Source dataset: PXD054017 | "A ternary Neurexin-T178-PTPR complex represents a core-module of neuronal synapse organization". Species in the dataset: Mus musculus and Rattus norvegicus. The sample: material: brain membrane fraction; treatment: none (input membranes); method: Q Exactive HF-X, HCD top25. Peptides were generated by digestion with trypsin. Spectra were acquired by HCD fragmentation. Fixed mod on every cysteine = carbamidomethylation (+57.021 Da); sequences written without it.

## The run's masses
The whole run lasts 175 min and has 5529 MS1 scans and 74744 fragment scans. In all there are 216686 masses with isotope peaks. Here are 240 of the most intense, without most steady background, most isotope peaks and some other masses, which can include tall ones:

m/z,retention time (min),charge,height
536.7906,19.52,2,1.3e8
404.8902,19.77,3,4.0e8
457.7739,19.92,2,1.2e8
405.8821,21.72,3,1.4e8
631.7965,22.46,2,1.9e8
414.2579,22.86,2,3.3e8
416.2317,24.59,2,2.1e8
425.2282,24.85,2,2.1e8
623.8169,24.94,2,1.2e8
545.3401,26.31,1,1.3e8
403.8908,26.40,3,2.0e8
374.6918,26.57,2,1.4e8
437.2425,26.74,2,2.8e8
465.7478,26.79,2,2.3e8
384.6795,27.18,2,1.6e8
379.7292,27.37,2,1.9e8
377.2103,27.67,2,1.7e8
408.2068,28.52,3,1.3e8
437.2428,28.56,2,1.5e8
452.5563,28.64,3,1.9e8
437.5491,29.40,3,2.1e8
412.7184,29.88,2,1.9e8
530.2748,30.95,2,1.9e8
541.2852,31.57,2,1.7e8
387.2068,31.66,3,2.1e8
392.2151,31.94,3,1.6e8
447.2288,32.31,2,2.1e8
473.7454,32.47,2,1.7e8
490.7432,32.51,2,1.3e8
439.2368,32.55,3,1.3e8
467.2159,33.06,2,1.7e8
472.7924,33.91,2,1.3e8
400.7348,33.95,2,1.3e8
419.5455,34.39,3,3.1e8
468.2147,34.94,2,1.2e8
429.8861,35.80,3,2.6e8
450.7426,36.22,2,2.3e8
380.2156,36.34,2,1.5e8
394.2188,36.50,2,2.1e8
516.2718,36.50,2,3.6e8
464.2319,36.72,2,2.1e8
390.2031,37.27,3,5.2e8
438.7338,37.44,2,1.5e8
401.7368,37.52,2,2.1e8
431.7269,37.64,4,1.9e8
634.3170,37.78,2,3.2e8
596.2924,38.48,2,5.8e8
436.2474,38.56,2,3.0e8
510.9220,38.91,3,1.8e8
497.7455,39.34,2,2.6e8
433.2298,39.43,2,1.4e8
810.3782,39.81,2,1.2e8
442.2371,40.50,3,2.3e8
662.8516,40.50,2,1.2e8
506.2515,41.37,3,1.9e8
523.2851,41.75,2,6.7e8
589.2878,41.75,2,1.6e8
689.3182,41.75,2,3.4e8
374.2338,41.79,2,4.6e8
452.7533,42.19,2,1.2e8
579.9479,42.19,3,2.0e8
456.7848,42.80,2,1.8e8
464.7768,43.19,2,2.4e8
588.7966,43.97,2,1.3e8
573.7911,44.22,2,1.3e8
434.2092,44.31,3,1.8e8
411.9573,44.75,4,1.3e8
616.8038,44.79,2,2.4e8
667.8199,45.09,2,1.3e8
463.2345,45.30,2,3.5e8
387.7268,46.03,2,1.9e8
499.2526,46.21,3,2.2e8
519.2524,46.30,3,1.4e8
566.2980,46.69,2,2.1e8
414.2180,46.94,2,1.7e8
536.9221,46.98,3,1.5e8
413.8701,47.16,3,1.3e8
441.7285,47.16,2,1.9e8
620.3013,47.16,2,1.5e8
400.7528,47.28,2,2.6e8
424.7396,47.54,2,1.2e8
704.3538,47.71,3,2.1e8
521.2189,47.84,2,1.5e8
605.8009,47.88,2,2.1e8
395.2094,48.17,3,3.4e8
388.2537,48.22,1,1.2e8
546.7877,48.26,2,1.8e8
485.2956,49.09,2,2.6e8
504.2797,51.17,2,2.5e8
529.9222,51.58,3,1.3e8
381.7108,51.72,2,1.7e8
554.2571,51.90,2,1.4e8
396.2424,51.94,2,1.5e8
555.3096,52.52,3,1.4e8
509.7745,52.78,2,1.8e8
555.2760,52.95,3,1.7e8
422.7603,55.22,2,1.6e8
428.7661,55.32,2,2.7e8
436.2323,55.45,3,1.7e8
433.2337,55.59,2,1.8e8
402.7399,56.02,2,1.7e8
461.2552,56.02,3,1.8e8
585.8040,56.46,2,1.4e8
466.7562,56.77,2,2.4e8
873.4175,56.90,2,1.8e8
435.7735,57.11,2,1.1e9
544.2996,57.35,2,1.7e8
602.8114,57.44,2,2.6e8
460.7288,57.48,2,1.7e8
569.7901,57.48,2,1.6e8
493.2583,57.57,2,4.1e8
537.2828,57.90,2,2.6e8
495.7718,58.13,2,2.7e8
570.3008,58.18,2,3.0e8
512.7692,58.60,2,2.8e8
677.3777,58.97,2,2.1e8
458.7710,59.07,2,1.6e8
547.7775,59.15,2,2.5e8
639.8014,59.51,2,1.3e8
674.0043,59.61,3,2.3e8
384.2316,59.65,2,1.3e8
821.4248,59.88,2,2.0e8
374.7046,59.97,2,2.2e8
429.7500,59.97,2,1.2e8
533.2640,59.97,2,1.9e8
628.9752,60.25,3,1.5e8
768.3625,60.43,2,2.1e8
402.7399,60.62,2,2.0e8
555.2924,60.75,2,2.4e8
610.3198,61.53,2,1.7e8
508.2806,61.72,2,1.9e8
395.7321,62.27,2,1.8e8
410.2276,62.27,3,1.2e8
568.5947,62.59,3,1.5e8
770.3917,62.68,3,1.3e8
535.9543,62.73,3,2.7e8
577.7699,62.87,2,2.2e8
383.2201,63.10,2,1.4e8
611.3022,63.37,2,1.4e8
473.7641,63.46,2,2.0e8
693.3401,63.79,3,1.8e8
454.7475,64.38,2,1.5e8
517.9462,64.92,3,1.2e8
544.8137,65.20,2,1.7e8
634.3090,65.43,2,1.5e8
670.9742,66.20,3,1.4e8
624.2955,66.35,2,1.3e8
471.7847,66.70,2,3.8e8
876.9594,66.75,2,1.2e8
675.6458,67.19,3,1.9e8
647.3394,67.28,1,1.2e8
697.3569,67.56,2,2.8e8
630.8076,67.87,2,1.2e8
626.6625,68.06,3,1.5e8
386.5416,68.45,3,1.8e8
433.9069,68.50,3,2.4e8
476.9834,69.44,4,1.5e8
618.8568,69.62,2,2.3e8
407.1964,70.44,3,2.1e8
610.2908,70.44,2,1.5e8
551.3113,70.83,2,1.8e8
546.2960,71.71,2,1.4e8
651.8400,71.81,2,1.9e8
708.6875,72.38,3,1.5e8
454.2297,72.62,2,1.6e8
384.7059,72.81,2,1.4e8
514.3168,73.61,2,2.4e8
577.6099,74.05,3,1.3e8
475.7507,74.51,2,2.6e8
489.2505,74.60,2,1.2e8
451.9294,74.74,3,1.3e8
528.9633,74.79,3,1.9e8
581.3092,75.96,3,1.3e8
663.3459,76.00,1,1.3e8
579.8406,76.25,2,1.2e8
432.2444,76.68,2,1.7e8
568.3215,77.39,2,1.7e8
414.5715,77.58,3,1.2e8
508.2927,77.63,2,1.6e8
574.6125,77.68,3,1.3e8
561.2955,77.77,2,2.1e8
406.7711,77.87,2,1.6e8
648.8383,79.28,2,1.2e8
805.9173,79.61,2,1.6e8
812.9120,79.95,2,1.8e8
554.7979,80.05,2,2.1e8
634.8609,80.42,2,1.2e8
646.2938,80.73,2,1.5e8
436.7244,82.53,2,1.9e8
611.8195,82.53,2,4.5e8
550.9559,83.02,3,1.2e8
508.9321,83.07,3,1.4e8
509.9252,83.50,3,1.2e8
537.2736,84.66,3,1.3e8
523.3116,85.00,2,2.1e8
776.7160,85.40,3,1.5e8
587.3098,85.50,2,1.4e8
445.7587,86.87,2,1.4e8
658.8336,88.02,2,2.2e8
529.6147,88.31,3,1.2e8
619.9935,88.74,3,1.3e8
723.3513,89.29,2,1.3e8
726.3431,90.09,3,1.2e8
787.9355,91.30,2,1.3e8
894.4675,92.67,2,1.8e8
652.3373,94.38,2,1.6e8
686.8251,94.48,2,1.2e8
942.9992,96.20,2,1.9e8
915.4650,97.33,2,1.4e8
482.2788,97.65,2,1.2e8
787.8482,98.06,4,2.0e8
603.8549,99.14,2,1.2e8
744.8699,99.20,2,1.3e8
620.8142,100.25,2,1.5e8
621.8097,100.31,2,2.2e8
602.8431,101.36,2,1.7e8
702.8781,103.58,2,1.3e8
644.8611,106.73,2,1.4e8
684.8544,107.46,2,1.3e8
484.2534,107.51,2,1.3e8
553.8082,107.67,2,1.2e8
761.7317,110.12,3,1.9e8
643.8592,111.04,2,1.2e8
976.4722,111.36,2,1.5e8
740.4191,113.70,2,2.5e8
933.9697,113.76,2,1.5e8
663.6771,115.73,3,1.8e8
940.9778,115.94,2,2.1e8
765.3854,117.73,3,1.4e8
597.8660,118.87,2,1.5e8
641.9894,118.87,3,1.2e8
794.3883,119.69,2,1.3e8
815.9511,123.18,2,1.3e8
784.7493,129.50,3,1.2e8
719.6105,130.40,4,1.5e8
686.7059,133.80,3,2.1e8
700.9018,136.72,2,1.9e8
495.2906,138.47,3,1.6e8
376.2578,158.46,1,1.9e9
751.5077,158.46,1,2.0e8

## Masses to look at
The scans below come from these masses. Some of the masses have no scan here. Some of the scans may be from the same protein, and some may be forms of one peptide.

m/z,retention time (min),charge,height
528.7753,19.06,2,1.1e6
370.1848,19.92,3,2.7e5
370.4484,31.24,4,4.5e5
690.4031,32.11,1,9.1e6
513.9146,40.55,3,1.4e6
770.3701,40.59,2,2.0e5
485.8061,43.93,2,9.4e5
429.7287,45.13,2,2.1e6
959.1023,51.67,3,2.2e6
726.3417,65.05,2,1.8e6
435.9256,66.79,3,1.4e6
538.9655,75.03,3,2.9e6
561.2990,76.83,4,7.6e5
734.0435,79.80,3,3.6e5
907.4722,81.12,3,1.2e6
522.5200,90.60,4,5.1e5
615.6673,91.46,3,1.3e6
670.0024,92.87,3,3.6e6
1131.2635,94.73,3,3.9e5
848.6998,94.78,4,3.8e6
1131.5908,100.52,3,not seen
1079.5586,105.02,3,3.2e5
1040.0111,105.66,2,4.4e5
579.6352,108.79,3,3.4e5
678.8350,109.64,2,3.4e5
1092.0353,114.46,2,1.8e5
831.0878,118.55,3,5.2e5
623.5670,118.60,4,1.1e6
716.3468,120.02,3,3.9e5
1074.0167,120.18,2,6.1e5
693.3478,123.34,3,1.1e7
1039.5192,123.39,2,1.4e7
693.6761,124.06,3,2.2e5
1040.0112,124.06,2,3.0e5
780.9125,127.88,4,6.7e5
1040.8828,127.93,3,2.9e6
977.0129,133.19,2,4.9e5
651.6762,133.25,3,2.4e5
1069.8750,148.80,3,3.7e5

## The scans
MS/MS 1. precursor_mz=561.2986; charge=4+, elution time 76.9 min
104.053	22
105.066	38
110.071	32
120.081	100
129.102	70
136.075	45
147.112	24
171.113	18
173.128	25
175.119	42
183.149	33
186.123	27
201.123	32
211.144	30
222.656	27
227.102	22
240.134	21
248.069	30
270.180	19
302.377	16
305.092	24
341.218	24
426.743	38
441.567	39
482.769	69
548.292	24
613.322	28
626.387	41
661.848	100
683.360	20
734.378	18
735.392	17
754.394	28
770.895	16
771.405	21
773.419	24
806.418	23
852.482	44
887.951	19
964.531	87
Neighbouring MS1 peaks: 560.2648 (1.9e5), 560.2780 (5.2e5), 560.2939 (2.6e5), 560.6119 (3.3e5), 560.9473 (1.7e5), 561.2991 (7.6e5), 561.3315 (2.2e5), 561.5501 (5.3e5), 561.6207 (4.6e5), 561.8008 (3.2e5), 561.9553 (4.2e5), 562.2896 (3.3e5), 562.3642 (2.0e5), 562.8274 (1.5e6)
Interpretation: KEPLYAAFPGSHLTNGDLRR
Conf.: 90%
Matched peaks: 110.071 (imm. H) | 120.081 (imm. F) | 136.075 (imm. Y) | 175.119 (y1) | 222.656 (y3^2) | 240.134 (b2-H2O) | 441.567 (y12^3) | 613.322 (y11^2) | 661.848 (y12^2) | 770.895 (y14^2) | 771.405 (y14^2 13C) | 773.419 (b7) | 806.418 (y15^2) | 887.951 (y16^2)
Probable co-eluting peptide: SCGVIAMPLAAQATHR, 3+, precursor 561.62. Ions: 248.069 (b2) | 305.092 (b3) | 683.360 (y6) | 754.394 (y7) | 964.531 (y9)

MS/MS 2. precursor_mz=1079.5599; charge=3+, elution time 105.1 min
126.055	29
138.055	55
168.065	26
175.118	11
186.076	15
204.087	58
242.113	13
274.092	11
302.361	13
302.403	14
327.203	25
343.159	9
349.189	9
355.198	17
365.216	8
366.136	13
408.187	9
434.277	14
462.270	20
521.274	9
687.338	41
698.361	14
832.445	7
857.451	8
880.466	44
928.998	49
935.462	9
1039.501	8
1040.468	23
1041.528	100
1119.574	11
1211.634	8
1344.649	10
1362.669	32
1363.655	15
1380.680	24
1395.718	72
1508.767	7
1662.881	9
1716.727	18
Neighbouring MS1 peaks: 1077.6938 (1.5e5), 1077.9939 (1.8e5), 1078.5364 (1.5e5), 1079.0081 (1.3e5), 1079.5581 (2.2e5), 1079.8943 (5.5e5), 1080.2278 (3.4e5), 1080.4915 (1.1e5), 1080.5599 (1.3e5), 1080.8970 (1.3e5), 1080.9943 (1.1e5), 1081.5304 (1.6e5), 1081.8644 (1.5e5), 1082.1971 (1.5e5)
Interpretation: LN(+0.98)NLSPASHLASSSPPPGLPSGLPSGLPSGSPSR
Conf.: 50%
Other candidates: LNN(+0.98)LSPASHLASSSPPPGLPSGLPSGLPSGSPSR 35%
Positional isomers that this scan does not fully resolve.
Matched peaks (first sequence): 175.118 (y1) | 242.113 (PSG internal) | 343.159 (b3) | 349.189 (PPPG internal) | 355.198 (GLPS internal) | 365.216 (PPGL internal) | 462.270 (PPPGL internal) | 521.274 (y11^2) | 687.338 (y7) | 698.361 (y15^2) | 857.451 (y9) | 880.466 (y19^2) | 928.998 (y20^2) | 935.462 (b9) | 1041.528 (y11) | 1119.574 (b11) | 1211.634 (y13) | 1362.669 (b14-H2O) | 1363.655 (b14-NH3) | 1380.680 (b14) | 1395.718 (y15) | 1662.881 (y18)

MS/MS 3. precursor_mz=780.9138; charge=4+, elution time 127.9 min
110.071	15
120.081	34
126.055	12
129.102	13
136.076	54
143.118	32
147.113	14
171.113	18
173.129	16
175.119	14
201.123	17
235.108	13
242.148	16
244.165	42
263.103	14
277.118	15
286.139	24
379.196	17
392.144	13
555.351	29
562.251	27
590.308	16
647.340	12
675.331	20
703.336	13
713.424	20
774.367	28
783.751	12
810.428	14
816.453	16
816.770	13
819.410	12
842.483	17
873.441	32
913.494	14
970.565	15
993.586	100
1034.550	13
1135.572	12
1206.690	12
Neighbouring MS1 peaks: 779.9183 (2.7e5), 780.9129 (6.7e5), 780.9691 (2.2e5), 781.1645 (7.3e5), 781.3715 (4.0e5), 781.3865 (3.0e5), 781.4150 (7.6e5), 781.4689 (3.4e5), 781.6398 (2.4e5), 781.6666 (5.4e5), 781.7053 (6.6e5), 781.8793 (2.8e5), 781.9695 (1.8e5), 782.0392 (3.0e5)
Interpretation: GLDFEIPPPSPPLNLHELSGPAEGTPLTPK
Conf.: 90%
Matched peaks: 110.071 (imm. H) | 120.081 (imm. F) | 129.102 (y1-H2O) | 143.118 (a2) | 147.113 (y1) | 171.113 (b2) | 244.165 (y2) | 286.139 (b3) | 379.196 (PPPS internal) | 392.144 (DFE internal) | 555.351 (y5) | 562.251 (b5) | 647.340 (a6) | 675.331 (b6) | 713.424 (y7) | 783.751 (y23^3) | 913.494 (y9) | 1034.550 (y20^2)

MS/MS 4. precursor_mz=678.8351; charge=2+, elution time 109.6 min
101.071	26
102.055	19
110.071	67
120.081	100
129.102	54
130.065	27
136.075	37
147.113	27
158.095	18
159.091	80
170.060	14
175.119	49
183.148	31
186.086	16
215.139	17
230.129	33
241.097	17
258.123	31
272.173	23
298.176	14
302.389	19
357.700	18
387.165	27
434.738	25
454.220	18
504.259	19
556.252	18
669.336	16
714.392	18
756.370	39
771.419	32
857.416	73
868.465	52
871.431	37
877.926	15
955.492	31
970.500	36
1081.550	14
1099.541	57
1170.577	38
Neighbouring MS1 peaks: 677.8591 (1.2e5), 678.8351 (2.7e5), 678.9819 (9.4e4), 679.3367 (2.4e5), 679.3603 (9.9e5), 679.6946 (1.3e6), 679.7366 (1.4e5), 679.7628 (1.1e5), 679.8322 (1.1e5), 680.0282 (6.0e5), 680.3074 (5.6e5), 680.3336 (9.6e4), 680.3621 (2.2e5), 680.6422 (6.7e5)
Interpretation: WAELTSLYSMR
Conf.: 99%
Matched peaks: 102.055 (imm. E) | 136.075 (imm. Y) | 158.095 (y1-NH3) | 159.091 (imm. W) | 175.119 (y1) | 215.139 (LT internal) | 230.129 (a2) | 258.123 (b2) | 387.165 (b3) | 556.252 (y4) | 669.336 (y5) | 756.370 (y6) | 857.416 (y7) | 970.500 (y8) | 1099.541 (y9) | 1170.577 (y10)
Probable co-eluting peptide: KDEWGLAAPISPGPLTPMR, 3+, precursor 679.36. Ions: 504.259 (y4) | 714.392 (y6) | 771.419 (y7) | 868.465 (y8) | 871.431 (b8) | 955.492 (y9)

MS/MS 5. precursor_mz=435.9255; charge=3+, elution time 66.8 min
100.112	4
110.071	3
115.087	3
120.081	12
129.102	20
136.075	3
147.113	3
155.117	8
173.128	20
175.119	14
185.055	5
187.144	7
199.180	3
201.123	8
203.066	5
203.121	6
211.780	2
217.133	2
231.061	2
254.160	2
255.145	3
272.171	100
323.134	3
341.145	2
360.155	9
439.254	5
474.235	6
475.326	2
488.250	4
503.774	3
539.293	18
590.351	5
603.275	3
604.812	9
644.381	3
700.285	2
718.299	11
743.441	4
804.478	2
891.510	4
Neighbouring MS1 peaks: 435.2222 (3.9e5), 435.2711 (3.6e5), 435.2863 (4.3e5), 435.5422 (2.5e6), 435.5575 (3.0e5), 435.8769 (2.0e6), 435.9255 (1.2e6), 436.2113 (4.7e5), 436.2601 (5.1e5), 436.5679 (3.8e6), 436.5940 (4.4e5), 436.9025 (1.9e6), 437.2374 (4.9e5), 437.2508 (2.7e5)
Interpretation: unknown

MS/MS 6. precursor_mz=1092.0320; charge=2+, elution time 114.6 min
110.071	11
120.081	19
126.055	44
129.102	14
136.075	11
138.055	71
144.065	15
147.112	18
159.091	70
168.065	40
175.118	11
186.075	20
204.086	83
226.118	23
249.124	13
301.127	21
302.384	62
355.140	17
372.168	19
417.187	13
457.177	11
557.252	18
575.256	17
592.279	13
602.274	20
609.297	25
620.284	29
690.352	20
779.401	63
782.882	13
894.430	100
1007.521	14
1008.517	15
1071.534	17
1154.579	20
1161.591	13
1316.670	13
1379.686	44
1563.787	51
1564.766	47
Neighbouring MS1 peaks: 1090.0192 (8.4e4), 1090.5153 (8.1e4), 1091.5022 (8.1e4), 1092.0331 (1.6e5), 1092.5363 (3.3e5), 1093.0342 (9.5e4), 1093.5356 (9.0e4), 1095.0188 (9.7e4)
Interpretation: FTWNAPSPQFIN(+0.98)GINQGYK
Conf.: 99%
Matched peaks: 120.081 (imm. F) | 129.102 (y1-H2O) | 136.075 (imm. Y) | 147.112 (y1) | 159.091 (imm. W) | 226.118 (PQ internal) | 249.124 (b2) | 301.127 (WN internal) | 372.168 (WNA internal) | 417.187 (b3-H2O) | 592.279 (y5-NH3) | 602.274 (b5-H2O) | 609.297 (y5) | 620.284 (b5) | 690.352 (y12^2) | 779.401 (y7) | 894.430 (y8) | 1007.521 (y9) | 1008.517 (y9 13C) | 1154.579 (y10) | 1379.686 (y12) | 1563.787 (y14) | 1564.766 (y14 13C)

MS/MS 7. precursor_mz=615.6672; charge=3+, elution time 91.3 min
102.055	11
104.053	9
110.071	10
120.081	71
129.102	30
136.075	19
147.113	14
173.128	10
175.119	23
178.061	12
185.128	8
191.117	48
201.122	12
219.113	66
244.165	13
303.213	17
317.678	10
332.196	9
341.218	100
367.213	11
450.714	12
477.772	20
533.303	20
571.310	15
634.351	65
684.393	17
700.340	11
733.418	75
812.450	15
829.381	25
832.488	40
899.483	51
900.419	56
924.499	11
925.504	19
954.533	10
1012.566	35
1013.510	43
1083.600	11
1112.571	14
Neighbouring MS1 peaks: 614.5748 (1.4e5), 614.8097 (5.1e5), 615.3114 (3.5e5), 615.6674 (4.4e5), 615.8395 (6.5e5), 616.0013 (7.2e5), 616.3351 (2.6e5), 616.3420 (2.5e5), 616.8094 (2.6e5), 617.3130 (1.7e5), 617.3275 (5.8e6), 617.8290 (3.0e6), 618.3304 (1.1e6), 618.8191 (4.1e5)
Interpretation: KGWGEAAEALVVTTEKR
Conf.: 99%
Matched peaks: 102.055 (imm. E) | 175.119 (y1) | 303.213 (y2) | 317.678 (y5^2) | 367.213 (y6^2) | 450.714 (b9^2) | 533.303 (y4) | 634.351 (y5) | 700.340 (b7) | 733.418 (y6) | 829.381 (b8) | 832.488 (y7) | 900.419 (b9) | 1013.510 (b10) | 1112.571 (b11)
Probable co-eluting peptide: FALSQLTEPPK, 2+, precursor 615.84. Ions: 147.113 (y1) | 219.113 (b2) | 244.165 (y2) | 332.196 (b3) | 341.218 (y3) | 571.310 (y5) | 684.393 (y6) | 812.450 (y7) | 899.483 (y8) | 1012.566 (y9) | 1083.600 (y10)

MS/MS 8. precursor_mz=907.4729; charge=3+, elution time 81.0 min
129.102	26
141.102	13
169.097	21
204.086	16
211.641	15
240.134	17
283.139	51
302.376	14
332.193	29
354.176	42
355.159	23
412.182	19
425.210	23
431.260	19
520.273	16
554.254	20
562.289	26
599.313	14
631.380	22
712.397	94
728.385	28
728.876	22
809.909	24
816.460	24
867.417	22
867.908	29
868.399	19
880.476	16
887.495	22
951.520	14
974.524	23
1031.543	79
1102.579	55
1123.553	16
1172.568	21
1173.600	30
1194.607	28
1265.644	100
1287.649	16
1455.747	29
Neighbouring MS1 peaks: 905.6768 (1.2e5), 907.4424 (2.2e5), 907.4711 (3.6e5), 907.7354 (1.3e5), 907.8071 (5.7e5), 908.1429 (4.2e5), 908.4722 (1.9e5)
Interpretation: KGDGLQLPAADGAAPANAAGSANASLVNAK
Conf.: 99%
Matched peaks: 129.102 (y1-H2O) | 169.097 (b2-NH3) | 240.134 (PAA internal) | 283.139 (b3-H2O) | 332.193 (y3) | 354.176 (APAN internal) | 355.159 (PAAD internal) | 412.182 (PAADG internal) | 425.210 (PANAA internal) | 431.260 (y4) | 562.289 (b12^2) | 599.313 (b6) | 631.380 (y6) | 712.397 (b7) | 728.385 (y16^2) | 728.876 (y16^2 13C) | 809.909 (b18^2) | 816.460 (y8) | 880.476 (b9) | 887.495 (y9) | 951.520 (b10) | 974.524 (y10) | 1031.543 (y11) | 1102.579 (y12) | 1194.607 (b13) | 1265.644 (b14) | 1287.649 (y14) | 1455.747 (y16)

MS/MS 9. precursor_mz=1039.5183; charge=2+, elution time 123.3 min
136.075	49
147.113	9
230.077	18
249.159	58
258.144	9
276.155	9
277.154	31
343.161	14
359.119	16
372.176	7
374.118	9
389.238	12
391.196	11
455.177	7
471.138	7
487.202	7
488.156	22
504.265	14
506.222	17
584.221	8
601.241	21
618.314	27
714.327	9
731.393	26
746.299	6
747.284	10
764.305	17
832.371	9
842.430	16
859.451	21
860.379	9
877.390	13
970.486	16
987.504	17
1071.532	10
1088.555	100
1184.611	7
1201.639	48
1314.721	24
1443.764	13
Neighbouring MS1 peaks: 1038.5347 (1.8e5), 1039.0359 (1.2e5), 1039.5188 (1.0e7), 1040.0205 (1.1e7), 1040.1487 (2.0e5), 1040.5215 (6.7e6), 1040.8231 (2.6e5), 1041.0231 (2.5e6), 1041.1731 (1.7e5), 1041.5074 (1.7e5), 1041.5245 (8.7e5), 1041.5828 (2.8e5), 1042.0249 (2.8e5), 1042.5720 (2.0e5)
Interpretation: YLNDEELITQQLNDLEK
Conf.: 99%
Matched peaks: 136.075 (imm. Y) | 147.113 (y1) | 230.077 (ND internal) | 249.159 (a2) | 258.144 (y2-H2O) | 276.155 (y2) | 277.154 (b2) | 343.161 (LND internal) | 359.119 (NDE internal) | 372.176 (EEL internal) | 374.118 (DEE internal) | 389.238 (y3) | 391.196 (b3) | 487.202 (DEEL internal) | 488.156 (NDEE internal) | 504.265 (y4) | 506.222 (b4) | 618.314 (y5) | 731.393 (y6) | 746.299 (b6-H2O) | 747.284 (b6-NH3) | 764.305 (b6) | 842.430 (y7-NH3) | 859.451 (y7) | 877.390 (b7) | 970.486 (y8-NH3) | 987.504 (y8) | 1071.532 (y9-NH3) | 1088.555 (y9) | 1184.611 (y10-NH3) | 1201.639 (y10) | 1314.721 (y11) | 1443.764 (y12)

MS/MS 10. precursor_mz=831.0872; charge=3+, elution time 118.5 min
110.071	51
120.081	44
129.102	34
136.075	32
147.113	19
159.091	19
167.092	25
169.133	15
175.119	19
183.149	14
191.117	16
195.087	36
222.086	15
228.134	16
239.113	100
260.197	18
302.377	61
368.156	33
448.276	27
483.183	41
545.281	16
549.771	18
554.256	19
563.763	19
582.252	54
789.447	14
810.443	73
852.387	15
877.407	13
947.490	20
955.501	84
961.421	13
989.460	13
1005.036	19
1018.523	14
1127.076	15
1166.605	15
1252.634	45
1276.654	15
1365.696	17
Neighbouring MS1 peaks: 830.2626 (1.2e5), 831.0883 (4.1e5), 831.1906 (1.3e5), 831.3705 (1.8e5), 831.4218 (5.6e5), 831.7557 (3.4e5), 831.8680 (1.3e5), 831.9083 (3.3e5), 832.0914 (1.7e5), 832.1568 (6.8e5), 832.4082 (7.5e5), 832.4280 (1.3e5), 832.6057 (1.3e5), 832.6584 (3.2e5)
Interpretation: THEDVPGPVGHLSFNDILDTSLK
Conf.: 99%
Matched peaks: 110.071 (imm. H) | 120.081 (imm. F) | 129.102 (y1-H2O) | 147.113 (y1) | 167.092 (GH-CO internal) | 195.087 (GH internal) | 239.113 (b2) | 260.197 (y2) | 368.156 (b3) | 448.276 (y4) | 483.183 (b4) | 545.281 (y5-H2O) | 554.256 (a5) | 563.763 (b11^2) | 582.252 (b5) | 955.501 (y18^2) | 989.460 (b10) | 1005.036 (y19^2) | 1018.523 (y9) | 1127.076 (y21^2) | 1252.634 (y11) | 1365.696 (y12)

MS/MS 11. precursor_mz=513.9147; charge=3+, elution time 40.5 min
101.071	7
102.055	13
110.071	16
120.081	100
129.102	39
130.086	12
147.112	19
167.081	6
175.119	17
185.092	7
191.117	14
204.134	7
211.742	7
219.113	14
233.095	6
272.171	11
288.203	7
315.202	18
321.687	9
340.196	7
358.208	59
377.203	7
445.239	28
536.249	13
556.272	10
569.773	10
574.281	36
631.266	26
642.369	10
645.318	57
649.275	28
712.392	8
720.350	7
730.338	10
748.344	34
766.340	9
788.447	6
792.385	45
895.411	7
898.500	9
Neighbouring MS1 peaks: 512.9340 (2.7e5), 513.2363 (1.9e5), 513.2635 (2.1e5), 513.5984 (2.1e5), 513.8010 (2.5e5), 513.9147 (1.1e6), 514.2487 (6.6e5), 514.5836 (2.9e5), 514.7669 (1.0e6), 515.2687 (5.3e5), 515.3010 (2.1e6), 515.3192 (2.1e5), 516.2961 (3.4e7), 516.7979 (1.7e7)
Interpretation: KDSGSSSVFAESPGGK
Conf.: 99%
Matched peaks: 102.055 (imm. E) | 120.081 (imm. F) | 129.102 (y1-H2O) | 130.086 (y1-NH3) | 147.112 (y1) | 167.081 (SP-H2O internal) | 185.092 (SP internal) | 191.117 (FA-CO internal) | 204.134 (y2) | 219.113 (FA internal) | 340.196 (y4-H2O) | 358.208 (y4) | 445.239 (y5) | 556.272 (y6-H2O) | 574.281 (y6) | 631.266 (b7-H2O) | 645.318 (y7) | 649.275 (b7) | 720.350 (a8) | 730.338 (b8-H2O) | 748.344 (b8) | 792.385 (y8) | 895.411 (b9)

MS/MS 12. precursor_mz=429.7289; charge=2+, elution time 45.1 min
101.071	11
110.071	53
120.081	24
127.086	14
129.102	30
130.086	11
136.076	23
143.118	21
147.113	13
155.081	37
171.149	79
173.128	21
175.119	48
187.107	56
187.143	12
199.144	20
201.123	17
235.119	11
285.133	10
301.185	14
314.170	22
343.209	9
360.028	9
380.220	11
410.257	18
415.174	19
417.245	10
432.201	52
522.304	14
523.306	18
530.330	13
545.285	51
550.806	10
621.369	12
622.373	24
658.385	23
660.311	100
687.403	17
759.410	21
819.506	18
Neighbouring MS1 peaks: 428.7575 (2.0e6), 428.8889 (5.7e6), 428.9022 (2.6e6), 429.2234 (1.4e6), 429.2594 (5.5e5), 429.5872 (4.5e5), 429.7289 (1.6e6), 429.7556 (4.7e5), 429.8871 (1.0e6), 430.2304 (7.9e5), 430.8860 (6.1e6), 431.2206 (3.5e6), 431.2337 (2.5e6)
Interpretation: VVDIPCR
Conf.: 98%
Matched peaks: 171.149 (a2) | 175.119 (y1) | 199.144 (b2) | 314.170 (b3) | 415.174 (y3-NH3) | 432.201 (y3) | 545.285 (y4) | 660.311 (y5)

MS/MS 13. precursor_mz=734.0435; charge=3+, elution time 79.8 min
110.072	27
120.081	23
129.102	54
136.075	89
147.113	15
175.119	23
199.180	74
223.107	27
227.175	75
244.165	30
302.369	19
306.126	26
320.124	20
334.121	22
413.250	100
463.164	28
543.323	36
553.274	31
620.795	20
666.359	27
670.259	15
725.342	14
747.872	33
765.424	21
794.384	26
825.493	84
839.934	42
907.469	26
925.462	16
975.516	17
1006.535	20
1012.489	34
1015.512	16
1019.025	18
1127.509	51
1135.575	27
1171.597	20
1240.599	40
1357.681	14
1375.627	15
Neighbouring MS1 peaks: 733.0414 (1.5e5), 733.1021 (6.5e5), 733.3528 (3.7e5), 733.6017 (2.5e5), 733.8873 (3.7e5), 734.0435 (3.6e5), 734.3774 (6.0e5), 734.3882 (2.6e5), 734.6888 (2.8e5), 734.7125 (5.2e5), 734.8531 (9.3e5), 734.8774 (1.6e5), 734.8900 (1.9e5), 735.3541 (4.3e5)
Interpretation: YSSAIAIHWSSGDPGKGPITR
Conf.: 90%
Matched peaks: 110.072 (imm. H) | 136.075 (imm. Y) | 175.119 (y1) | 223.107 (a2) | 320.124 (b3-H2O) | 413.250 (y8^2) | 543.323 (y5) | 747.872 (y14^2) | 825.493 (y8) | 839.934 (y16^2) | 975.516 (y19^2) | 1019.025 (y20^2) | 1171.597 (y12) | 1357.681 (y13) | 1375.627 (b13)
Probable co-eluting peptide: LLLDSCVIGDHPK, 2+, precursor 733.89. Ions: 147.113 (y1) | 227.175 (b2) | 244.165 (y2) | 553.274 (y5) | 666.359 (y6) | 765.424 (y7) | 925.462 (y8) | 1012.489 (y9) | 1127.509 (y10) | 1240.599 (y11)

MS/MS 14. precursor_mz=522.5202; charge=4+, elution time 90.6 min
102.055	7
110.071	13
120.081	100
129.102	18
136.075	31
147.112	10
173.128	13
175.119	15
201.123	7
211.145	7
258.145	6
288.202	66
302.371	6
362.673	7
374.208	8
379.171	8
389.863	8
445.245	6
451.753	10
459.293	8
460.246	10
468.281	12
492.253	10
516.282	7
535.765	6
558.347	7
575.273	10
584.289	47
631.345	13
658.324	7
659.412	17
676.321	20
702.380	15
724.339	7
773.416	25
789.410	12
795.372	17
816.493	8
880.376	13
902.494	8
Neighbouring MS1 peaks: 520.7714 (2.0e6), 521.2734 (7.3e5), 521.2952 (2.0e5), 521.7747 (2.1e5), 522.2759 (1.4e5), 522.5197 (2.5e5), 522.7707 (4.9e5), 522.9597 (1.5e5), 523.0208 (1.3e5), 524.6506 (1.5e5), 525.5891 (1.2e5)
Against scan 1, the neutral mass is about 155.11 Da lighter. The peaks in common include scan 1's b7 and y1. Shifted by that mass, divided by the ion's charge: that scan's y11^2 to 535.765 (y10^2 here), y12^2 to 584.289 (y11^2 here), y12^3 to 389.863 (y11^3 here).
Interpretation: KEPLYAAFPGSHLTN(+0.98)GDLR
Conf.: 98%
Matched peaks: 102.055 (imm. E) | 110.071 (imm. H) | 120.081 (imm. F) | 136.075 (imm. Y) | 175.119 (y1) | 211.145 (PL internal) | 258.145 (b2) | 288.202 (y2) | 374.208 (PLY internal) | 379.171 (PGSH internal) | 389.863 (y11^3) | 445.245 (PLYA internal) | 460.246 (y4) | 468.281 (b4) | 492.253 (PGSHL internal) | 516.282 (PLYAA internal) | 535.765 (y10^2) | 575.273 (y5) | 584.289 (y11^2) | 631.345 (b5) | 676.321 (y6) | 702.380 (b6) | 773.416 (b7) | 789.410 (y7)

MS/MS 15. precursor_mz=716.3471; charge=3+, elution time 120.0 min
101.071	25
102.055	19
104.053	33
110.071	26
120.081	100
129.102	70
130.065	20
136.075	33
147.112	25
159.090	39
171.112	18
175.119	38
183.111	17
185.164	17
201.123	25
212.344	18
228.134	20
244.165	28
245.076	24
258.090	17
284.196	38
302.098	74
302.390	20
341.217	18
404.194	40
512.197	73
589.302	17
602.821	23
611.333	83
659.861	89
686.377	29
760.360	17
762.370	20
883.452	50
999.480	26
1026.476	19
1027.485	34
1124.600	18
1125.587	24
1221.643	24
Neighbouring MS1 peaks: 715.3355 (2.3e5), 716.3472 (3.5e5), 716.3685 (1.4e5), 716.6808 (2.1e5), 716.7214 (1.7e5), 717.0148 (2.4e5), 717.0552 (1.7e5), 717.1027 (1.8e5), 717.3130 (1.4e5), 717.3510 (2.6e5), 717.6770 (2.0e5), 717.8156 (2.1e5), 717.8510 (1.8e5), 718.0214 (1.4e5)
Interpretation: (-17.03)-QVDEGMWPPPNNLLNQSPK
Conf.: 90%
Matched peaks: 101.071 (imm. Q) | 102.055 (imm. E) | 104.053 (imm. M) | 129.102 (y1-H2O) | 147.112 (y1) | 159.090 (imm. W) | 183.111 (a2) | 244.165 (y2) | 302.098 (DEG internal) | 341.217 (NLL internal) | 512.197 (b5) | 602.821 (y11-NH3^2) | 611.333 (y11^2) | 659.861 (y12^2) | 686.377 (y6) | 1124.600 (y10) | 1125.587 (y10 13C) | 1221.643 (y11)

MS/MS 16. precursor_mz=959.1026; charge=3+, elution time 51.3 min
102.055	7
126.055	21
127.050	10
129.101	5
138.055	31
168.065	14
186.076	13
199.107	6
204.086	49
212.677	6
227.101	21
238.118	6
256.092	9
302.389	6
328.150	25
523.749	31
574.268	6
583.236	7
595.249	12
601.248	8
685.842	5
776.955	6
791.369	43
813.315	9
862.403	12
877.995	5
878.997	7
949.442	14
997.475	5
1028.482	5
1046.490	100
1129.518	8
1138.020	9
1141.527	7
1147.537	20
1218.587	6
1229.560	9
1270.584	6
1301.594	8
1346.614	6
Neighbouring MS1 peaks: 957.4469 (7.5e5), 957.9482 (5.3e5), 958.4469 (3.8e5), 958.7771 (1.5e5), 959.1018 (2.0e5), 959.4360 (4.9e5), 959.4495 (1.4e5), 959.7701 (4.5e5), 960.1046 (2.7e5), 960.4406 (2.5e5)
Interpretation: GSEPETPSEKVEGSN(+0.98)GAATPSAPVCGSGSK
Conf.: 85%
Matched peaks: 102.055 (imm. E) | 127.050 (b2-H2O) | 129.101 (y1-H2O) | 199.107 (TP internal) | 227.101 (EP internal) | 256.092 (b3-H2O) | 328.150 (PET internal) | 523.749 (y11^2) | 574.268 (y12^2) | 583.236 (b6-H2O) | 595.249 (y6) | 601.248 (b6) | 791.369 (y8) | 862.403 (y9) | 949.442 (y10) | 1028.482 (y11-H2O) | 1046.490 (y11) | 1129.518 (y12-H2O) | 1138.020 (y24^2) | 1141.527 (b11) | 1147.537 (y12) | 1218.587 (y13) | 1270.584 (b12) | 1301.594 (y27^2) | 1346.614 (y15)

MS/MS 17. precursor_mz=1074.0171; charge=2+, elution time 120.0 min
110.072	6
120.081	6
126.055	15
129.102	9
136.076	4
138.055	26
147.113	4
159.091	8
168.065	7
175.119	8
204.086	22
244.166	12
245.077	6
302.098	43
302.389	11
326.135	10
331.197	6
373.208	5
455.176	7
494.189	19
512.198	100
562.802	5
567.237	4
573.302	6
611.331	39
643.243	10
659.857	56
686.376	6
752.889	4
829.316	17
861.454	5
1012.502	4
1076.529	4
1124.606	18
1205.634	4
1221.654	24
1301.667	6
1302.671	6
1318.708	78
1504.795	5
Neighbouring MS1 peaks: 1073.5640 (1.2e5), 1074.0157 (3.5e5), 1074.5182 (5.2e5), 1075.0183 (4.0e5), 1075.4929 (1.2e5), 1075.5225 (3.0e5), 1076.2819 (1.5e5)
Same neutral mass as scan 15, in a different charge state and at about the same time. Recurring here: that scan's b5, y1, y2, y6, y10, y11, y11^2 and y12^2.
Interpretation: (-17.03)-QVDEGMWPPPNNLLNQSPK
Conf.: 99%
Matched peaks: 129.102 (y1-H2O) | 147.113 (y1) | 159.091 (imm. W) | 244.166 (y2) | 245.077 (DE internal) | 302.098 (DEG internal) | 326.135 (b3) | 331.197 (y3) | 455.176 (b4) | 494.189 (b5-H2O) | 512.198 (b5) | 562.802 (y10^2) | 573.302 (y5) | 611.331 (y11^2) | 643.243 (b6) | 659.857 (y12^2) | 686.376 (y6) | 752.889 (y13^2) | 829.316 (b7) | 1124.606 (y10) | 1221.654 (y11) | 1301.667 (y12-NH3) | 1302.671 (y12-NH3 13C) | 1318.708 (y12) | 1504.795 (y13)

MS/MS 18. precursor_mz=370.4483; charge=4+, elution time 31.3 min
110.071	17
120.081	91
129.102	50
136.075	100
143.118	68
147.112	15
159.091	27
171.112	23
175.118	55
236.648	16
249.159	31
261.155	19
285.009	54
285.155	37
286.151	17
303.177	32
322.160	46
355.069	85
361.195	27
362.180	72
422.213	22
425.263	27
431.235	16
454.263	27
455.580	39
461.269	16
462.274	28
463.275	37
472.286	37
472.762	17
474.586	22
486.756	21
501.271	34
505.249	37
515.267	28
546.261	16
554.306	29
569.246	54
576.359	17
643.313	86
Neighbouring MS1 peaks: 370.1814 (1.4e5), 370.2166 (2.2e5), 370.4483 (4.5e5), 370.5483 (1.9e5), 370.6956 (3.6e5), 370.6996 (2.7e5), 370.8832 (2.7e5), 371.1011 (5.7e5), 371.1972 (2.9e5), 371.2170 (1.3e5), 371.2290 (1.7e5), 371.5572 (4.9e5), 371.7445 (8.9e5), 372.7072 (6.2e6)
Interpretation: AGGRGVAPEDPPSIR
Conf.: 60%
Matched peaks: 175.118 (y1) | 236.648 (y4^2) | 285.155 (b7^2) | 454.263 (y4-H2O) | 472.286 (y4)

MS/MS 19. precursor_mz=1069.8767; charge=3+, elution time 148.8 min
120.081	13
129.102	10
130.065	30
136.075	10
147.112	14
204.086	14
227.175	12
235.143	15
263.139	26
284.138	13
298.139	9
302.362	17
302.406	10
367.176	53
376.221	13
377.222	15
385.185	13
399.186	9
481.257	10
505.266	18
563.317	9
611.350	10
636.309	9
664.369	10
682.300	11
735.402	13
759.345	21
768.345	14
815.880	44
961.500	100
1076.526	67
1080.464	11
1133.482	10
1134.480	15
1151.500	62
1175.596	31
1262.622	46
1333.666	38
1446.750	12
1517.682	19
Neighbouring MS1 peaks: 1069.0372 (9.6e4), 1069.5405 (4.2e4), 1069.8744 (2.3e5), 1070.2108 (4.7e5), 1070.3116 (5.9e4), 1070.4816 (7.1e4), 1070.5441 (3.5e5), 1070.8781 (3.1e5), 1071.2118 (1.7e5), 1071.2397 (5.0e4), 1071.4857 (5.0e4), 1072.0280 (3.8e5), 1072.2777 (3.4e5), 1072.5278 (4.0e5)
Interpretation: YVLEMSENNAPWTILLASVDPEATSVMVK
Conf.: 90%
Matched peaks: 129.102 (y1-H2O) | 136.075 (imm. Y) | 147.112 (y1) | 227.175 (IL internal) | 235.143 (a2) | 263.139 (b2) | 284.138 (PW internal) | 298.139 (PEA internal) | 367.176 (PWT-H2O internal) | 376.221 (b3) | 377.222 (y3) | 385.185 (PWT internal) | 399.186 (SVDP internal) | 481.257 (y9^2) | 505.266 (b4) | 563.317 (y5) | 611.350 (PWTIL internal) | 636.309 (b5) | 664.369 (y6) | 735.402 (y7) | 961.500 (y9) | 1076.526 (y10) | 1080.464 (b9) | 1133.482 (b10-H2O) | 1134.480 (b10-NH3) | 1151.500 (b10) | 1175.596 (y11) | 1262.622 (y12) | 1333.666 (y13) | 1446.750 (y14) | 1517.682 (b13-H2O)

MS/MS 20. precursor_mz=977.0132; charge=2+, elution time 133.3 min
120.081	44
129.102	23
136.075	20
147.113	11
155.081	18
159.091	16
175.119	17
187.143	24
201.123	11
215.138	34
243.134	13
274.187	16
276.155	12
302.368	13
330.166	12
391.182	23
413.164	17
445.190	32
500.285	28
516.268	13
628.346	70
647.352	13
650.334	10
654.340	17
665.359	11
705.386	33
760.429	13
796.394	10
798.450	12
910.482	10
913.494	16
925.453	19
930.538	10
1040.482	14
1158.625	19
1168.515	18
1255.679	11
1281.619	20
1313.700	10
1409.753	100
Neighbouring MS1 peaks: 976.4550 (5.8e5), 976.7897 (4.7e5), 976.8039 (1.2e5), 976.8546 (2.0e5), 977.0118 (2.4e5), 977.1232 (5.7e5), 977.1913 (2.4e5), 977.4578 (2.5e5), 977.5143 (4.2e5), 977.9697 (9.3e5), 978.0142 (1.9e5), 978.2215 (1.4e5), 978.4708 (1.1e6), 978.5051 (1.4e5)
Interpretation: TLDDVPGPPMGILFPEVR
Conf.: 99%
Matched peaks: 120.081 (imm. F) | 155.081 (PG internal) | 175.119 (y1) | 187.143 (a2) | 215.138 (b2) | 274.187 (y2) | 330.166 (b3) | 445.190 (b4) | 500.285 (y4) | 628.346 (y11^2) | 647.352 (y5) | 705.386 (y13^2) | 760.429 (y6) | 913.494 (y8-NH3) | 930.538 (y8) | 1158.625 (y10) | 1255.679 (y11) | 1409.753 (y13)
Probable co-eluting peptide: EALSSWLQDGVDGFQFR, 2+, precursor 977.97. Ions: 654.340 (y5) | 925.453 (y8) | 1040.482 (y9) | 1281.619 (y11)

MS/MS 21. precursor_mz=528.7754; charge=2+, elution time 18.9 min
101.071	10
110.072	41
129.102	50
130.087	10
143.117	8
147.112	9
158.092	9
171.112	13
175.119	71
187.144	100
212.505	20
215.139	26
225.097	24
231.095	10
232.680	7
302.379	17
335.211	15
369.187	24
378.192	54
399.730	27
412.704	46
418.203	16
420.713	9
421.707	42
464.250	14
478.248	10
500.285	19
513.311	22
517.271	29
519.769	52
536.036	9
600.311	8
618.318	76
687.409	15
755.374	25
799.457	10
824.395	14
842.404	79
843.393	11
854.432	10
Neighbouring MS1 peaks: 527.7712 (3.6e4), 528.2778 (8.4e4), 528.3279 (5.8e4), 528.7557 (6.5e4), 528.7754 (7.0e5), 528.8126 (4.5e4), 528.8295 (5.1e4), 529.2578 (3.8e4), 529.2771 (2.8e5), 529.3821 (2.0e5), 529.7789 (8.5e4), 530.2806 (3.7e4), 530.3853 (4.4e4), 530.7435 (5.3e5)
Interpretation: TLSHTVQDR
Conf.: 99%
Matched peaks: 101.071 (imm. Q) | 110.072 (imm. H) | 158.092 (y1-NH3) | 175.119 (y1) | 187.144 (a2) | 215.139 (b2) | 225.097 (SH internal) | 369.187 (y6-H2O^2) | 378.192 (y6^2) | 412.704 (y7-H2O^2) | 418.203 (y3) | 421.707 (y7^2) | 478.248 (y8^2) | 517.271 (y4) | 519.769 (prec-H2O^2) | 600.311 (y5-H2O) | 618.318 (y5) | 755.374 (y6) | 824.395 (y7-H2O) | 842.404 (y7) | 843.393 (y7 13C)

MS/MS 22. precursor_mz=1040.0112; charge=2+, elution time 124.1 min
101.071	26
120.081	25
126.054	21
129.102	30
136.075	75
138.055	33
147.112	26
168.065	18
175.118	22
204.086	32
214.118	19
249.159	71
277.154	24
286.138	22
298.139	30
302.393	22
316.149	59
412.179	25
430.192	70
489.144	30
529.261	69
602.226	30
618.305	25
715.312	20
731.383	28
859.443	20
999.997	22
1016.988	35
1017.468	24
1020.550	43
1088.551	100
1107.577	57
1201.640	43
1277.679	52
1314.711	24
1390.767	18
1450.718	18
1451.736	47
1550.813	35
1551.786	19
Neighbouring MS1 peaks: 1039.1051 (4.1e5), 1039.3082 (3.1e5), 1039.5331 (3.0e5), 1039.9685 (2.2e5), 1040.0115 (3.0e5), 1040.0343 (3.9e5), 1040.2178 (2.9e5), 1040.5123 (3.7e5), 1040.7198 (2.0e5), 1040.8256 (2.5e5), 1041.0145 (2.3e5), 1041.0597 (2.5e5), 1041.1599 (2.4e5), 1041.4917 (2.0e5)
Relative to scan 9, the neutral mass is about 0.99 Da heavier. Shared peaks include that scan's b2, y1, y5, y6, y7, y9, y10 and y11.
Interpretation: YLN(+0.98)DEELITQQLNDLEK
Conf.: 95%
Matched peaks: 101.071 (imm. Q) | 129.102 (y1-H2O) | 136.075 (imm. Y) | 147.112 (y1) | 249.159 (a2) | 277.154 (b2) | 489.144 (N(+0.98)DEE internal) | 618.305 (y5) | 731.383 (y6) | 859.443 (y7) | 1088.551 (y9) | 1201.640 (y10) | 1314.711 (y11)

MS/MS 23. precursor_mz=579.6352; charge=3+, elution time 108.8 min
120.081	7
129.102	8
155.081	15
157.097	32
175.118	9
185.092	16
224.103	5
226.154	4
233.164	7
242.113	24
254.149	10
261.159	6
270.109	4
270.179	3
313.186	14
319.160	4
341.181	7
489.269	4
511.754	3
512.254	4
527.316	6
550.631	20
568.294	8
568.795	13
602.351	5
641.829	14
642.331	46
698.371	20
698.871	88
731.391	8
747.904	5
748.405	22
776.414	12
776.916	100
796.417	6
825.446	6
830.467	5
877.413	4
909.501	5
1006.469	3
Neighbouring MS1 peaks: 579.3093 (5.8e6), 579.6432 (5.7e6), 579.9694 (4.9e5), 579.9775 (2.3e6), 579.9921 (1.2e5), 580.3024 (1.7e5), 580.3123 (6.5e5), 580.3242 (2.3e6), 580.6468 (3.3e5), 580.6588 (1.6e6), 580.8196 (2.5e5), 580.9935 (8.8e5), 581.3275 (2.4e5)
Interpretation: SPGVLFLQ(+0.98)FGEETRR
Conf.: 95%
Matched peaks: 120.081 (imm. F) | 155.081 (PG internal) | 157.097 (a2) | 175.118 (y1) | 185.092 (b2) | 224.103 (b3-H2O) | 233.164 (LF-CO internal) | 242.113 (b3) | 254.149 (PGV internal) | 261.159 (LF internal) | 270.179 (GVL internal) | 313.186 (a4) | 341.181 (b4) | 512.254 (y8^2) | 550.631 (y14^3) | 568.795 (y9^2) | 642.331 (y10^2) | 698.871 (y11^2) | 748.405 (y12^2) | 776.916 (y13^2) | 825.446 (y14^2) | 877.413 (y7-NH3) | 1006.469 (y8-NH3)

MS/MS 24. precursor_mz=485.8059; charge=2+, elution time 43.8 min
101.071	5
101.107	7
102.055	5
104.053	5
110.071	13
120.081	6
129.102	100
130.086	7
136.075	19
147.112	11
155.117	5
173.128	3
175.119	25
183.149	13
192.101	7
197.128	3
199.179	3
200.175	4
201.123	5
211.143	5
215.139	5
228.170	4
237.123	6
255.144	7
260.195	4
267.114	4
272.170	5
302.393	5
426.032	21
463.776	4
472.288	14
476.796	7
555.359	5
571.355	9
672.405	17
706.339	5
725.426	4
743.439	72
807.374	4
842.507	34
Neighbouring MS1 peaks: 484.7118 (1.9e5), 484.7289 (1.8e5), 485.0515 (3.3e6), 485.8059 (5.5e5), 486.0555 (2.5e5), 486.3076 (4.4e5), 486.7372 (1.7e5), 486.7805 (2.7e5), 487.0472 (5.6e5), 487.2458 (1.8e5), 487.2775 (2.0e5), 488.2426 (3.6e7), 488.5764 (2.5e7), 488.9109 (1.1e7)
Interpretation: KVTPERLK
Conf.: 99%
Matched peaks: 101.107 (a1) | 102.055 (imm. E) | 129.102 (y1-H2O) | 130.086 (y1-NH3) | 147.112 (y1) | 200.175 (a2) | 211.143 (b2-NH3) | 228.170 (b2) | 260.195 (y2) | 476.796 (prec-H2O^2) | 725.426 (y6-H2O) | 743.439 (y6) | 842.507 (y7)

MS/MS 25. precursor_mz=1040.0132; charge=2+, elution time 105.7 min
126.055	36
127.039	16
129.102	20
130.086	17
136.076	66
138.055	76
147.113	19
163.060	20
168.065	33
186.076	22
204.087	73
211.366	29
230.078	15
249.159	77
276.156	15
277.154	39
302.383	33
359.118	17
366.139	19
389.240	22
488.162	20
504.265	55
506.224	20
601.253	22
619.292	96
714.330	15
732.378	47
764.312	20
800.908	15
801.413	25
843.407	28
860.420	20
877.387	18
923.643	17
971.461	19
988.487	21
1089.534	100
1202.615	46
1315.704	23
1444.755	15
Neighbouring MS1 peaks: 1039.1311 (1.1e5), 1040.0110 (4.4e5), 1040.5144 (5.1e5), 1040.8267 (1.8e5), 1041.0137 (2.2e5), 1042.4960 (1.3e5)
Against scan 9, this peptide measures about 0.99 Da heavier. The peaks in common include scan 9's b2, b4, b6, b7, y1, y2, y3 and y4. Moved by the same mass: scan 9's y5 to 619.292, y6 to 732.378, y8 to 988.487, y9 to 1089.534, y10 to 1202.615.
Interpretation: YLNDEELITQQLN(+0.98)DLEK
Conf.: 99%
Matched peaks: 129.102 (y1-H2O) | 130.086 (y1-NH3) | 136.076 (imm. Y) | 147.113 (y1) | 230.078 (ND internal) | 249.159 (a2) | 276.156 (y2) | 277.154 (b2) | 359.118 (NDE internal) | 389.240 (y3) | 488.162 (NDEE internal) | 504.265 (y4) | 506.224 (b4) | 619.292 (y5) | 732.378 (y6) | 764.312 (b6) | 843.407 (y7-NH3) | 860.420 (y7) | 877.387 (b7) | 971.461 (y8-NH3) | 988.487 (y8) | 1089.534 (y9) | 1202.615 (y10) | 1315.704 (y11) | 1444.755 (y12)

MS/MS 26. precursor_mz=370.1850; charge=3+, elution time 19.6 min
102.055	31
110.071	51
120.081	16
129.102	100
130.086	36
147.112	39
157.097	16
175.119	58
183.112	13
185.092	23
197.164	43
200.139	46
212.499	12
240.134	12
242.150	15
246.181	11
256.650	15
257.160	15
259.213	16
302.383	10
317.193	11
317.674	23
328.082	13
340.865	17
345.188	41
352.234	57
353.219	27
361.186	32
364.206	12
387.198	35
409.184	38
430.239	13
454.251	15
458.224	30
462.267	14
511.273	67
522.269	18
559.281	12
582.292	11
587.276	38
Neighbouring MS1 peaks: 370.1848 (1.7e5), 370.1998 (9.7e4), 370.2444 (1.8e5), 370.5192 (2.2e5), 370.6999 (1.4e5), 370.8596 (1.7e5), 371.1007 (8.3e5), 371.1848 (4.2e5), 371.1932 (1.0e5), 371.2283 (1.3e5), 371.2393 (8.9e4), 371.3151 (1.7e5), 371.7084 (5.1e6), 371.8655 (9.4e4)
Interpretation: RTEAELSM(+15.99)R
Conf.: 99%
Matched peaks: 102.055 (imm. E) | 175.119 (y1) | 345.188 (y3-CH4SO) | 387.198 (b3) | 409.184 (y3) | 522.269 (y4) | 559.281 (a5) | 587.276 (b5)

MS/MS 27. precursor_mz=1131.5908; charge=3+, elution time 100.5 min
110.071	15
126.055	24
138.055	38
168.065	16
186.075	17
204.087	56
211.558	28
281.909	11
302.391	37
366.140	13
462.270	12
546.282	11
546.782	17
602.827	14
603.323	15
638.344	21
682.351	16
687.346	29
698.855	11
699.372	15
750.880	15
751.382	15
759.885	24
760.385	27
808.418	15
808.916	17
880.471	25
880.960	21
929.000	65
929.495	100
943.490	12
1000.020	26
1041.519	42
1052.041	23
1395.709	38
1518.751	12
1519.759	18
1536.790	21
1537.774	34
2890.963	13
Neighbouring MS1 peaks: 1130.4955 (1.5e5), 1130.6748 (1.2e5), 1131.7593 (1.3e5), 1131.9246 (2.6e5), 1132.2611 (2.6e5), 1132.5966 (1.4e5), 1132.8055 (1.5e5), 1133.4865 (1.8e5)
Interpretation: RLN(+0.98)NLSPASHLASSSPPPGLPSGLPSGLPSGSPSR
Conf.: 45%
Other candidates: RLNN(+0.98)LSPASHLASSSPPPGLPSGLPSGLPSGSPSR 40%
Positional isomers that this scan does not fully resolve.
Matched peaks (first sequence): 110.071 (imm. H) | 462.270 (PPPGL internal) | 546.282 (b10^2) | 602.827 (b11^2) | 603.323 (b11^2 13C) | 638.344 (b12^2) | 682.351 (b6-NH3) | 687.346 (y7) | 699.372 (b6) | 759.885 (b15-H2O^2) | 760.385 (b15-NH3^2) | 808.418 (b16-H2O^2) | 808.916 (b16-NH3^2) | 880.471 (y19^2) | 880.960 (y19^2 13C) | 929.000 (y20^2) | 929.495 (y20^2 13C) | 1041.519 (y11) | 1395.709 (y15) | 1518.751 (b15-H2O) | 1519.759 (b15-NH3) | 1536.790 (b15) | 1537.774 (b15 13C)

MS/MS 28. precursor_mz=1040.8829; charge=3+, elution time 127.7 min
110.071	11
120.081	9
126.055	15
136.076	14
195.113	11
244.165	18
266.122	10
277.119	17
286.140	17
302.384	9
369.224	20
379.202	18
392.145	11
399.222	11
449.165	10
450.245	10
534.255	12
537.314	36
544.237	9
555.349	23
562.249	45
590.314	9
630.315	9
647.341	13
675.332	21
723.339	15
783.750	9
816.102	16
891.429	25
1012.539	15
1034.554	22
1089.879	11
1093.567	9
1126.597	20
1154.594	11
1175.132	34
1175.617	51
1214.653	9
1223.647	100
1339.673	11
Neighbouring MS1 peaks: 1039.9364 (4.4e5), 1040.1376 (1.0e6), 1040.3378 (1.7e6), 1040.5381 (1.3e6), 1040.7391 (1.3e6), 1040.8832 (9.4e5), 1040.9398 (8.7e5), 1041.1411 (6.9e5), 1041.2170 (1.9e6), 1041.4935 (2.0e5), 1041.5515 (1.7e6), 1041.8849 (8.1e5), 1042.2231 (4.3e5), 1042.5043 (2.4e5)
Same neutral mass as scan 3, at another charge and at about the same time. The peaks in common include that scan's b3, b5, b6, y2, y5 and y20^2.
Interpretation: GLDFEIPPPSPPLNLHELSGPAEGTPLTPK
Conf.: 90%
Matched peaks: 110.071 (imm. H) | 120.081 (imm. F) | 195.113 (PP internal) | 244.165 (y2) | 277.119 (FE internal) | 286.140 (b3) | 379.202 (PPPS internal) | 392.145 (DFE internal) | 534.255 (a5) | 544.237 (b5-H2O) | 555.349 (y5) | 562.249 (b5) | 647.341 (a6) | 675.332 (b6) | 1034.554 (y20^2) | 1126.597 (y22^2) | 1154.594 (y12) | 1175.132 (y23^2) | 1175.617 (y23^2 13C) | 1214.653 (y24-H2O^2) | 1223.647 (y24^2)

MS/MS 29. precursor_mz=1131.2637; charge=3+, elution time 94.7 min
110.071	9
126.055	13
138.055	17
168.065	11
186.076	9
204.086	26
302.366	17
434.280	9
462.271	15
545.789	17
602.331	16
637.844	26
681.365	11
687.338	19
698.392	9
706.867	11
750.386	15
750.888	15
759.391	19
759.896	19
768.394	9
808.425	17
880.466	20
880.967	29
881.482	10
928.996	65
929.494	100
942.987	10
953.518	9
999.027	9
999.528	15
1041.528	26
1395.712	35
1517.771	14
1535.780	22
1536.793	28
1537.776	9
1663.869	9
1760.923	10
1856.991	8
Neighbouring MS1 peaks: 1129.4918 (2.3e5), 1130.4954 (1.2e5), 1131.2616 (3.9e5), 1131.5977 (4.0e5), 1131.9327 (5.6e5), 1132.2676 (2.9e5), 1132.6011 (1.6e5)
Interpretation: RLNNLSPASHLASSSPPPGLPSGLPSGLPSGSPSR
Conf.: 90%
Matched peaks: 110.071 (imm. H) | 462.271 (PPPGL internal) | 545.789 (b10^2) | 602.331 (b11^2) | 637.844 (b12^2) | 681.365 (b13^2) | 687.338 (y7) | 698.392 (b6) | 759.391 (b15-H2O^2) | 759.896 (b15-H2O^2 13C) | 768.394 (b15^2) | 880.466 (y19^2) | 880.967 (y19^2 13C) | 881.482 (y19^2 13C2) | 928.996 (y20^2) | 929.494 (y20^2 13C) | 953.518 (b9) | 999.027 (b20^2) | 999.528 (b20^2 13C) | 1041.528 (y11) | 1395.712 (y15) | 1517.771 (b15-H2O) | 1535.780 (b15) | 1536.793 (b15 13C) | 1537.776 (b15 13C2) | 1856.991 (y20)

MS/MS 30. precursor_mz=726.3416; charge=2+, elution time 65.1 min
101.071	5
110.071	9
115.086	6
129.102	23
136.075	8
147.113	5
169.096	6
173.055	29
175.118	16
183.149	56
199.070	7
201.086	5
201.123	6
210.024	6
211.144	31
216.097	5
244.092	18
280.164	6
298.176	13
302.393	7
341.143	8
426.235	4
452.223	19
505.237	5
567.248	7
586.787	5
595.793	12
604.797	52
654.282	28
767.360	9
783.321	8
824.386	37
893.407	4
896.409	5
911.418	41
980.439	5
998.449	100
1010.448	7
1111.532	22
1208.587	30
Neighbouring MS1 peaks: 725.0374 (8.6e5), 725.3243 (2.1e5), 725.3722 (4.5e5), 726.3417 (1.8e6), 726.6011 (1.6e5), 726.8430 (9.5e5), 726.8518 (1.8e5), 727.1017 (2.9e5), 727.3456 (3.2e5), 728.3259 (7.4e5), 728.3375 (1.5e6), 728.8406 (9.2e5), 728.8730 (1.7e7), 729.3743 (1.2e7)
Interpretation: DGAPLSSGISDYNR
Conf.: 99%
Matched peaks: 136.075 (imm. Y) | 169.096 (AP internal) | 173.055 (b2) | 175.118 (y1) | 183.149 (PL-CO internal) | 201.123 (LS internal) | 211.144 (PL internal) | 216.097 (a3) | 244.092 (b3) | 280.164 (PLS-H2O internal) | 298.176 (PLS internal) | 341.143 (b4) | 452.223 (y3) | 567.248 (y4) | 595.793 (y11-H2O^2) | 604.797 (y11^2) | 654.282 (y5) | 767.360 (y6) | 824.386 (y7) | 893.407 (y8-H2O) | 911.418 (y8) | 980.439 (y9-H2O) | 998.449 (y9) | 1111.532 (y10) | 1208.587 (y11)

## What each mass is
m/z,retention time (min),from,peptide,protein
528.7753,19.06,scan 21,TLSHTVQDR,Sdk2
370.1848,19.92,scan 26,RTEAELSM(+15.99)R,a variant or close relative of Srcin1
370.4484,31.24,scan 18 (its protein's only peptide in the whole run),AGGRGVAPEDPPSIR (uncertain),"Nkx3-1, if the peptide is right (rests on one peptide)"
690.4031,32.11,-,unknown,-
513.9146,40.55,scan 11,KDSGSSSVFAESPGGK,Srcin1
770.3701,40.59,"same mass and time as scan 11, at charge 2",KDSGSSSVFAESPGGK,Srcin1
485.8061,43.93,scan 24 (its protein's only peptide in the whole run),KVTPERLK,Pus7l (rests on one peptide)
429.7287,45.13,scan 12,VVDIPCR,Sdk2
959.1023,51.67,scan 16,GSEPETPSEKVEGSN(+0.98)GAATPSAPVCGSGSK,Srcin1
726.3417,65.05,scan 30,DGAPLSSGISDYNR,Sdk2
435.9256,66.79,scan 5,unknown,-
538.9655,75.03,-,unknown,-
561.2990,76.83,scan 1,KEPLYAAFPGSHLTNGDLRR,Srcin1
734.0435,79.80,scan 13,YSSAIAIHWSSGDPGKGPITR,Sdk2
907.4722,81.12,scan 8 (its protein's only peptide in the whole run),KGDGLQLPAADGAAPANAAGSANASLVNAK,Atp2b2 (rests on one peptide)
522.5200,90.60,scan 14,KEPLYAAFPGSHLTN(+0.98)GDLR,Srcin1
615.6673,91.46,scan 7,KGWGEAAEALVVTTEKR,Sdk2
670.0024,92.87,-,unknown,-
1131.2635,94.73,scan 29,RLNNLSPASHLASSSPPPGLPSGLPSGLPSGSPSR,Srcin1
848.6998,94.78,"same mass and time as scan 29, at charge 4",RLNNLSPASHLASSSPPPGLPSGLPSGLPSGSPSR,Srcin1
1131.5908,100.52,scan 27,RLN(+0.98)NLSPASHLASSSPPPGLPSGLPSGLPSGSPSR (site uncertain),Srcin1
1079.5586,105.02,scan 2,LN(+0.98)NLSPASHLASSSPPPGLPSGLPSGLPSGSPSR (site uncertain),Srcin1
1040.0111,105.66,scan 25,YLNDEELITQQLN(+0.98)DLEK,Srcin1
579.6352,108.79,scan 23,SPGVLFLQ(+0.98)FGEETRR,Srcin1
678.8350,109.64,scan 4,WAELTSLYSMR,Sdk2
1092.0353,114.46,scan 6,FTWNAPSPQFIN(+0.98)GINQGYK,Sdk2
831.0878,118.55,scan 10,THEDVPGPVGHLSFNDILDTSLK,Sdk2
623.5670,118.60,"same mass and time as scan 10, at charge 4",THEDVPGPVGHLSFNDILDTSLK,Sdk2
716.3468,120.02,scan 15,(-17.03)-QVDEGMWPPPNNLLNQSPK,Srcin1
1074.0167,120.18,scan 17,(-17.03)-QVDEGMWPPPNNLLNQSPK,Srcin1
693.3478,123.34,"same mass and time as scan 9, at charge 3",YLNDEELITQQLNDLEK,Srcin1
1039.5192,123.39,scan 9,YLNDEELITQQLNDLEK,Srcin1
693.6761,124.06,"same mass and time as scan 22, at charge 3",YLN(+0.98)DEELITQQLNDLEK,Srcin1
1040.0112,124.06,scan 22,YLN(+0.98)DEELITQQLNDLEK,Srcin1
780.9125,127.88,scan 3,GLDFEIPPPSPPLNLHELSGPAEGTPLTPK,Srcin1
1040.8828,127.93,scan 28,GLDFEIPPPSPPLNLHELSGPAEGTPLTPK,Srcin1
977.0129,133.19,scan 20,TLDDVPGPPMGILFPEVR,Sdk2
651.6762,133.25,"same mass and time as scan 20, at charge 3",TLDDVPGPPMGILFPEVR,Sdk2
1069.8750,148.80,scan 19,YVLEMSENNAPWTILLASVDPEATSVMVK,Sdk2

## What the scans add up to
- Scans 1, 2, 3, 9, 11, 14, 15, 16, 17, 22, 23, 25, 26, 27, 28 and 29: 11 peptides of SRC kinase signaling inhibitor 1 (Srcin1, Q9QWI6) or of its close relatives.
- Scans 4, 6, 7, 10, 12, 13, 19, 20, 21 and 30: 10 peptides of Protein sidekick-2 (Sdk2, Q6V4S5). These scans cover residues 258-271, 329-335, 629-657, 814-832, 894-916, 1151-1159, 1300-1317, 1385-1401, 1568-1578 and 1840-1860 of its 2176 residues.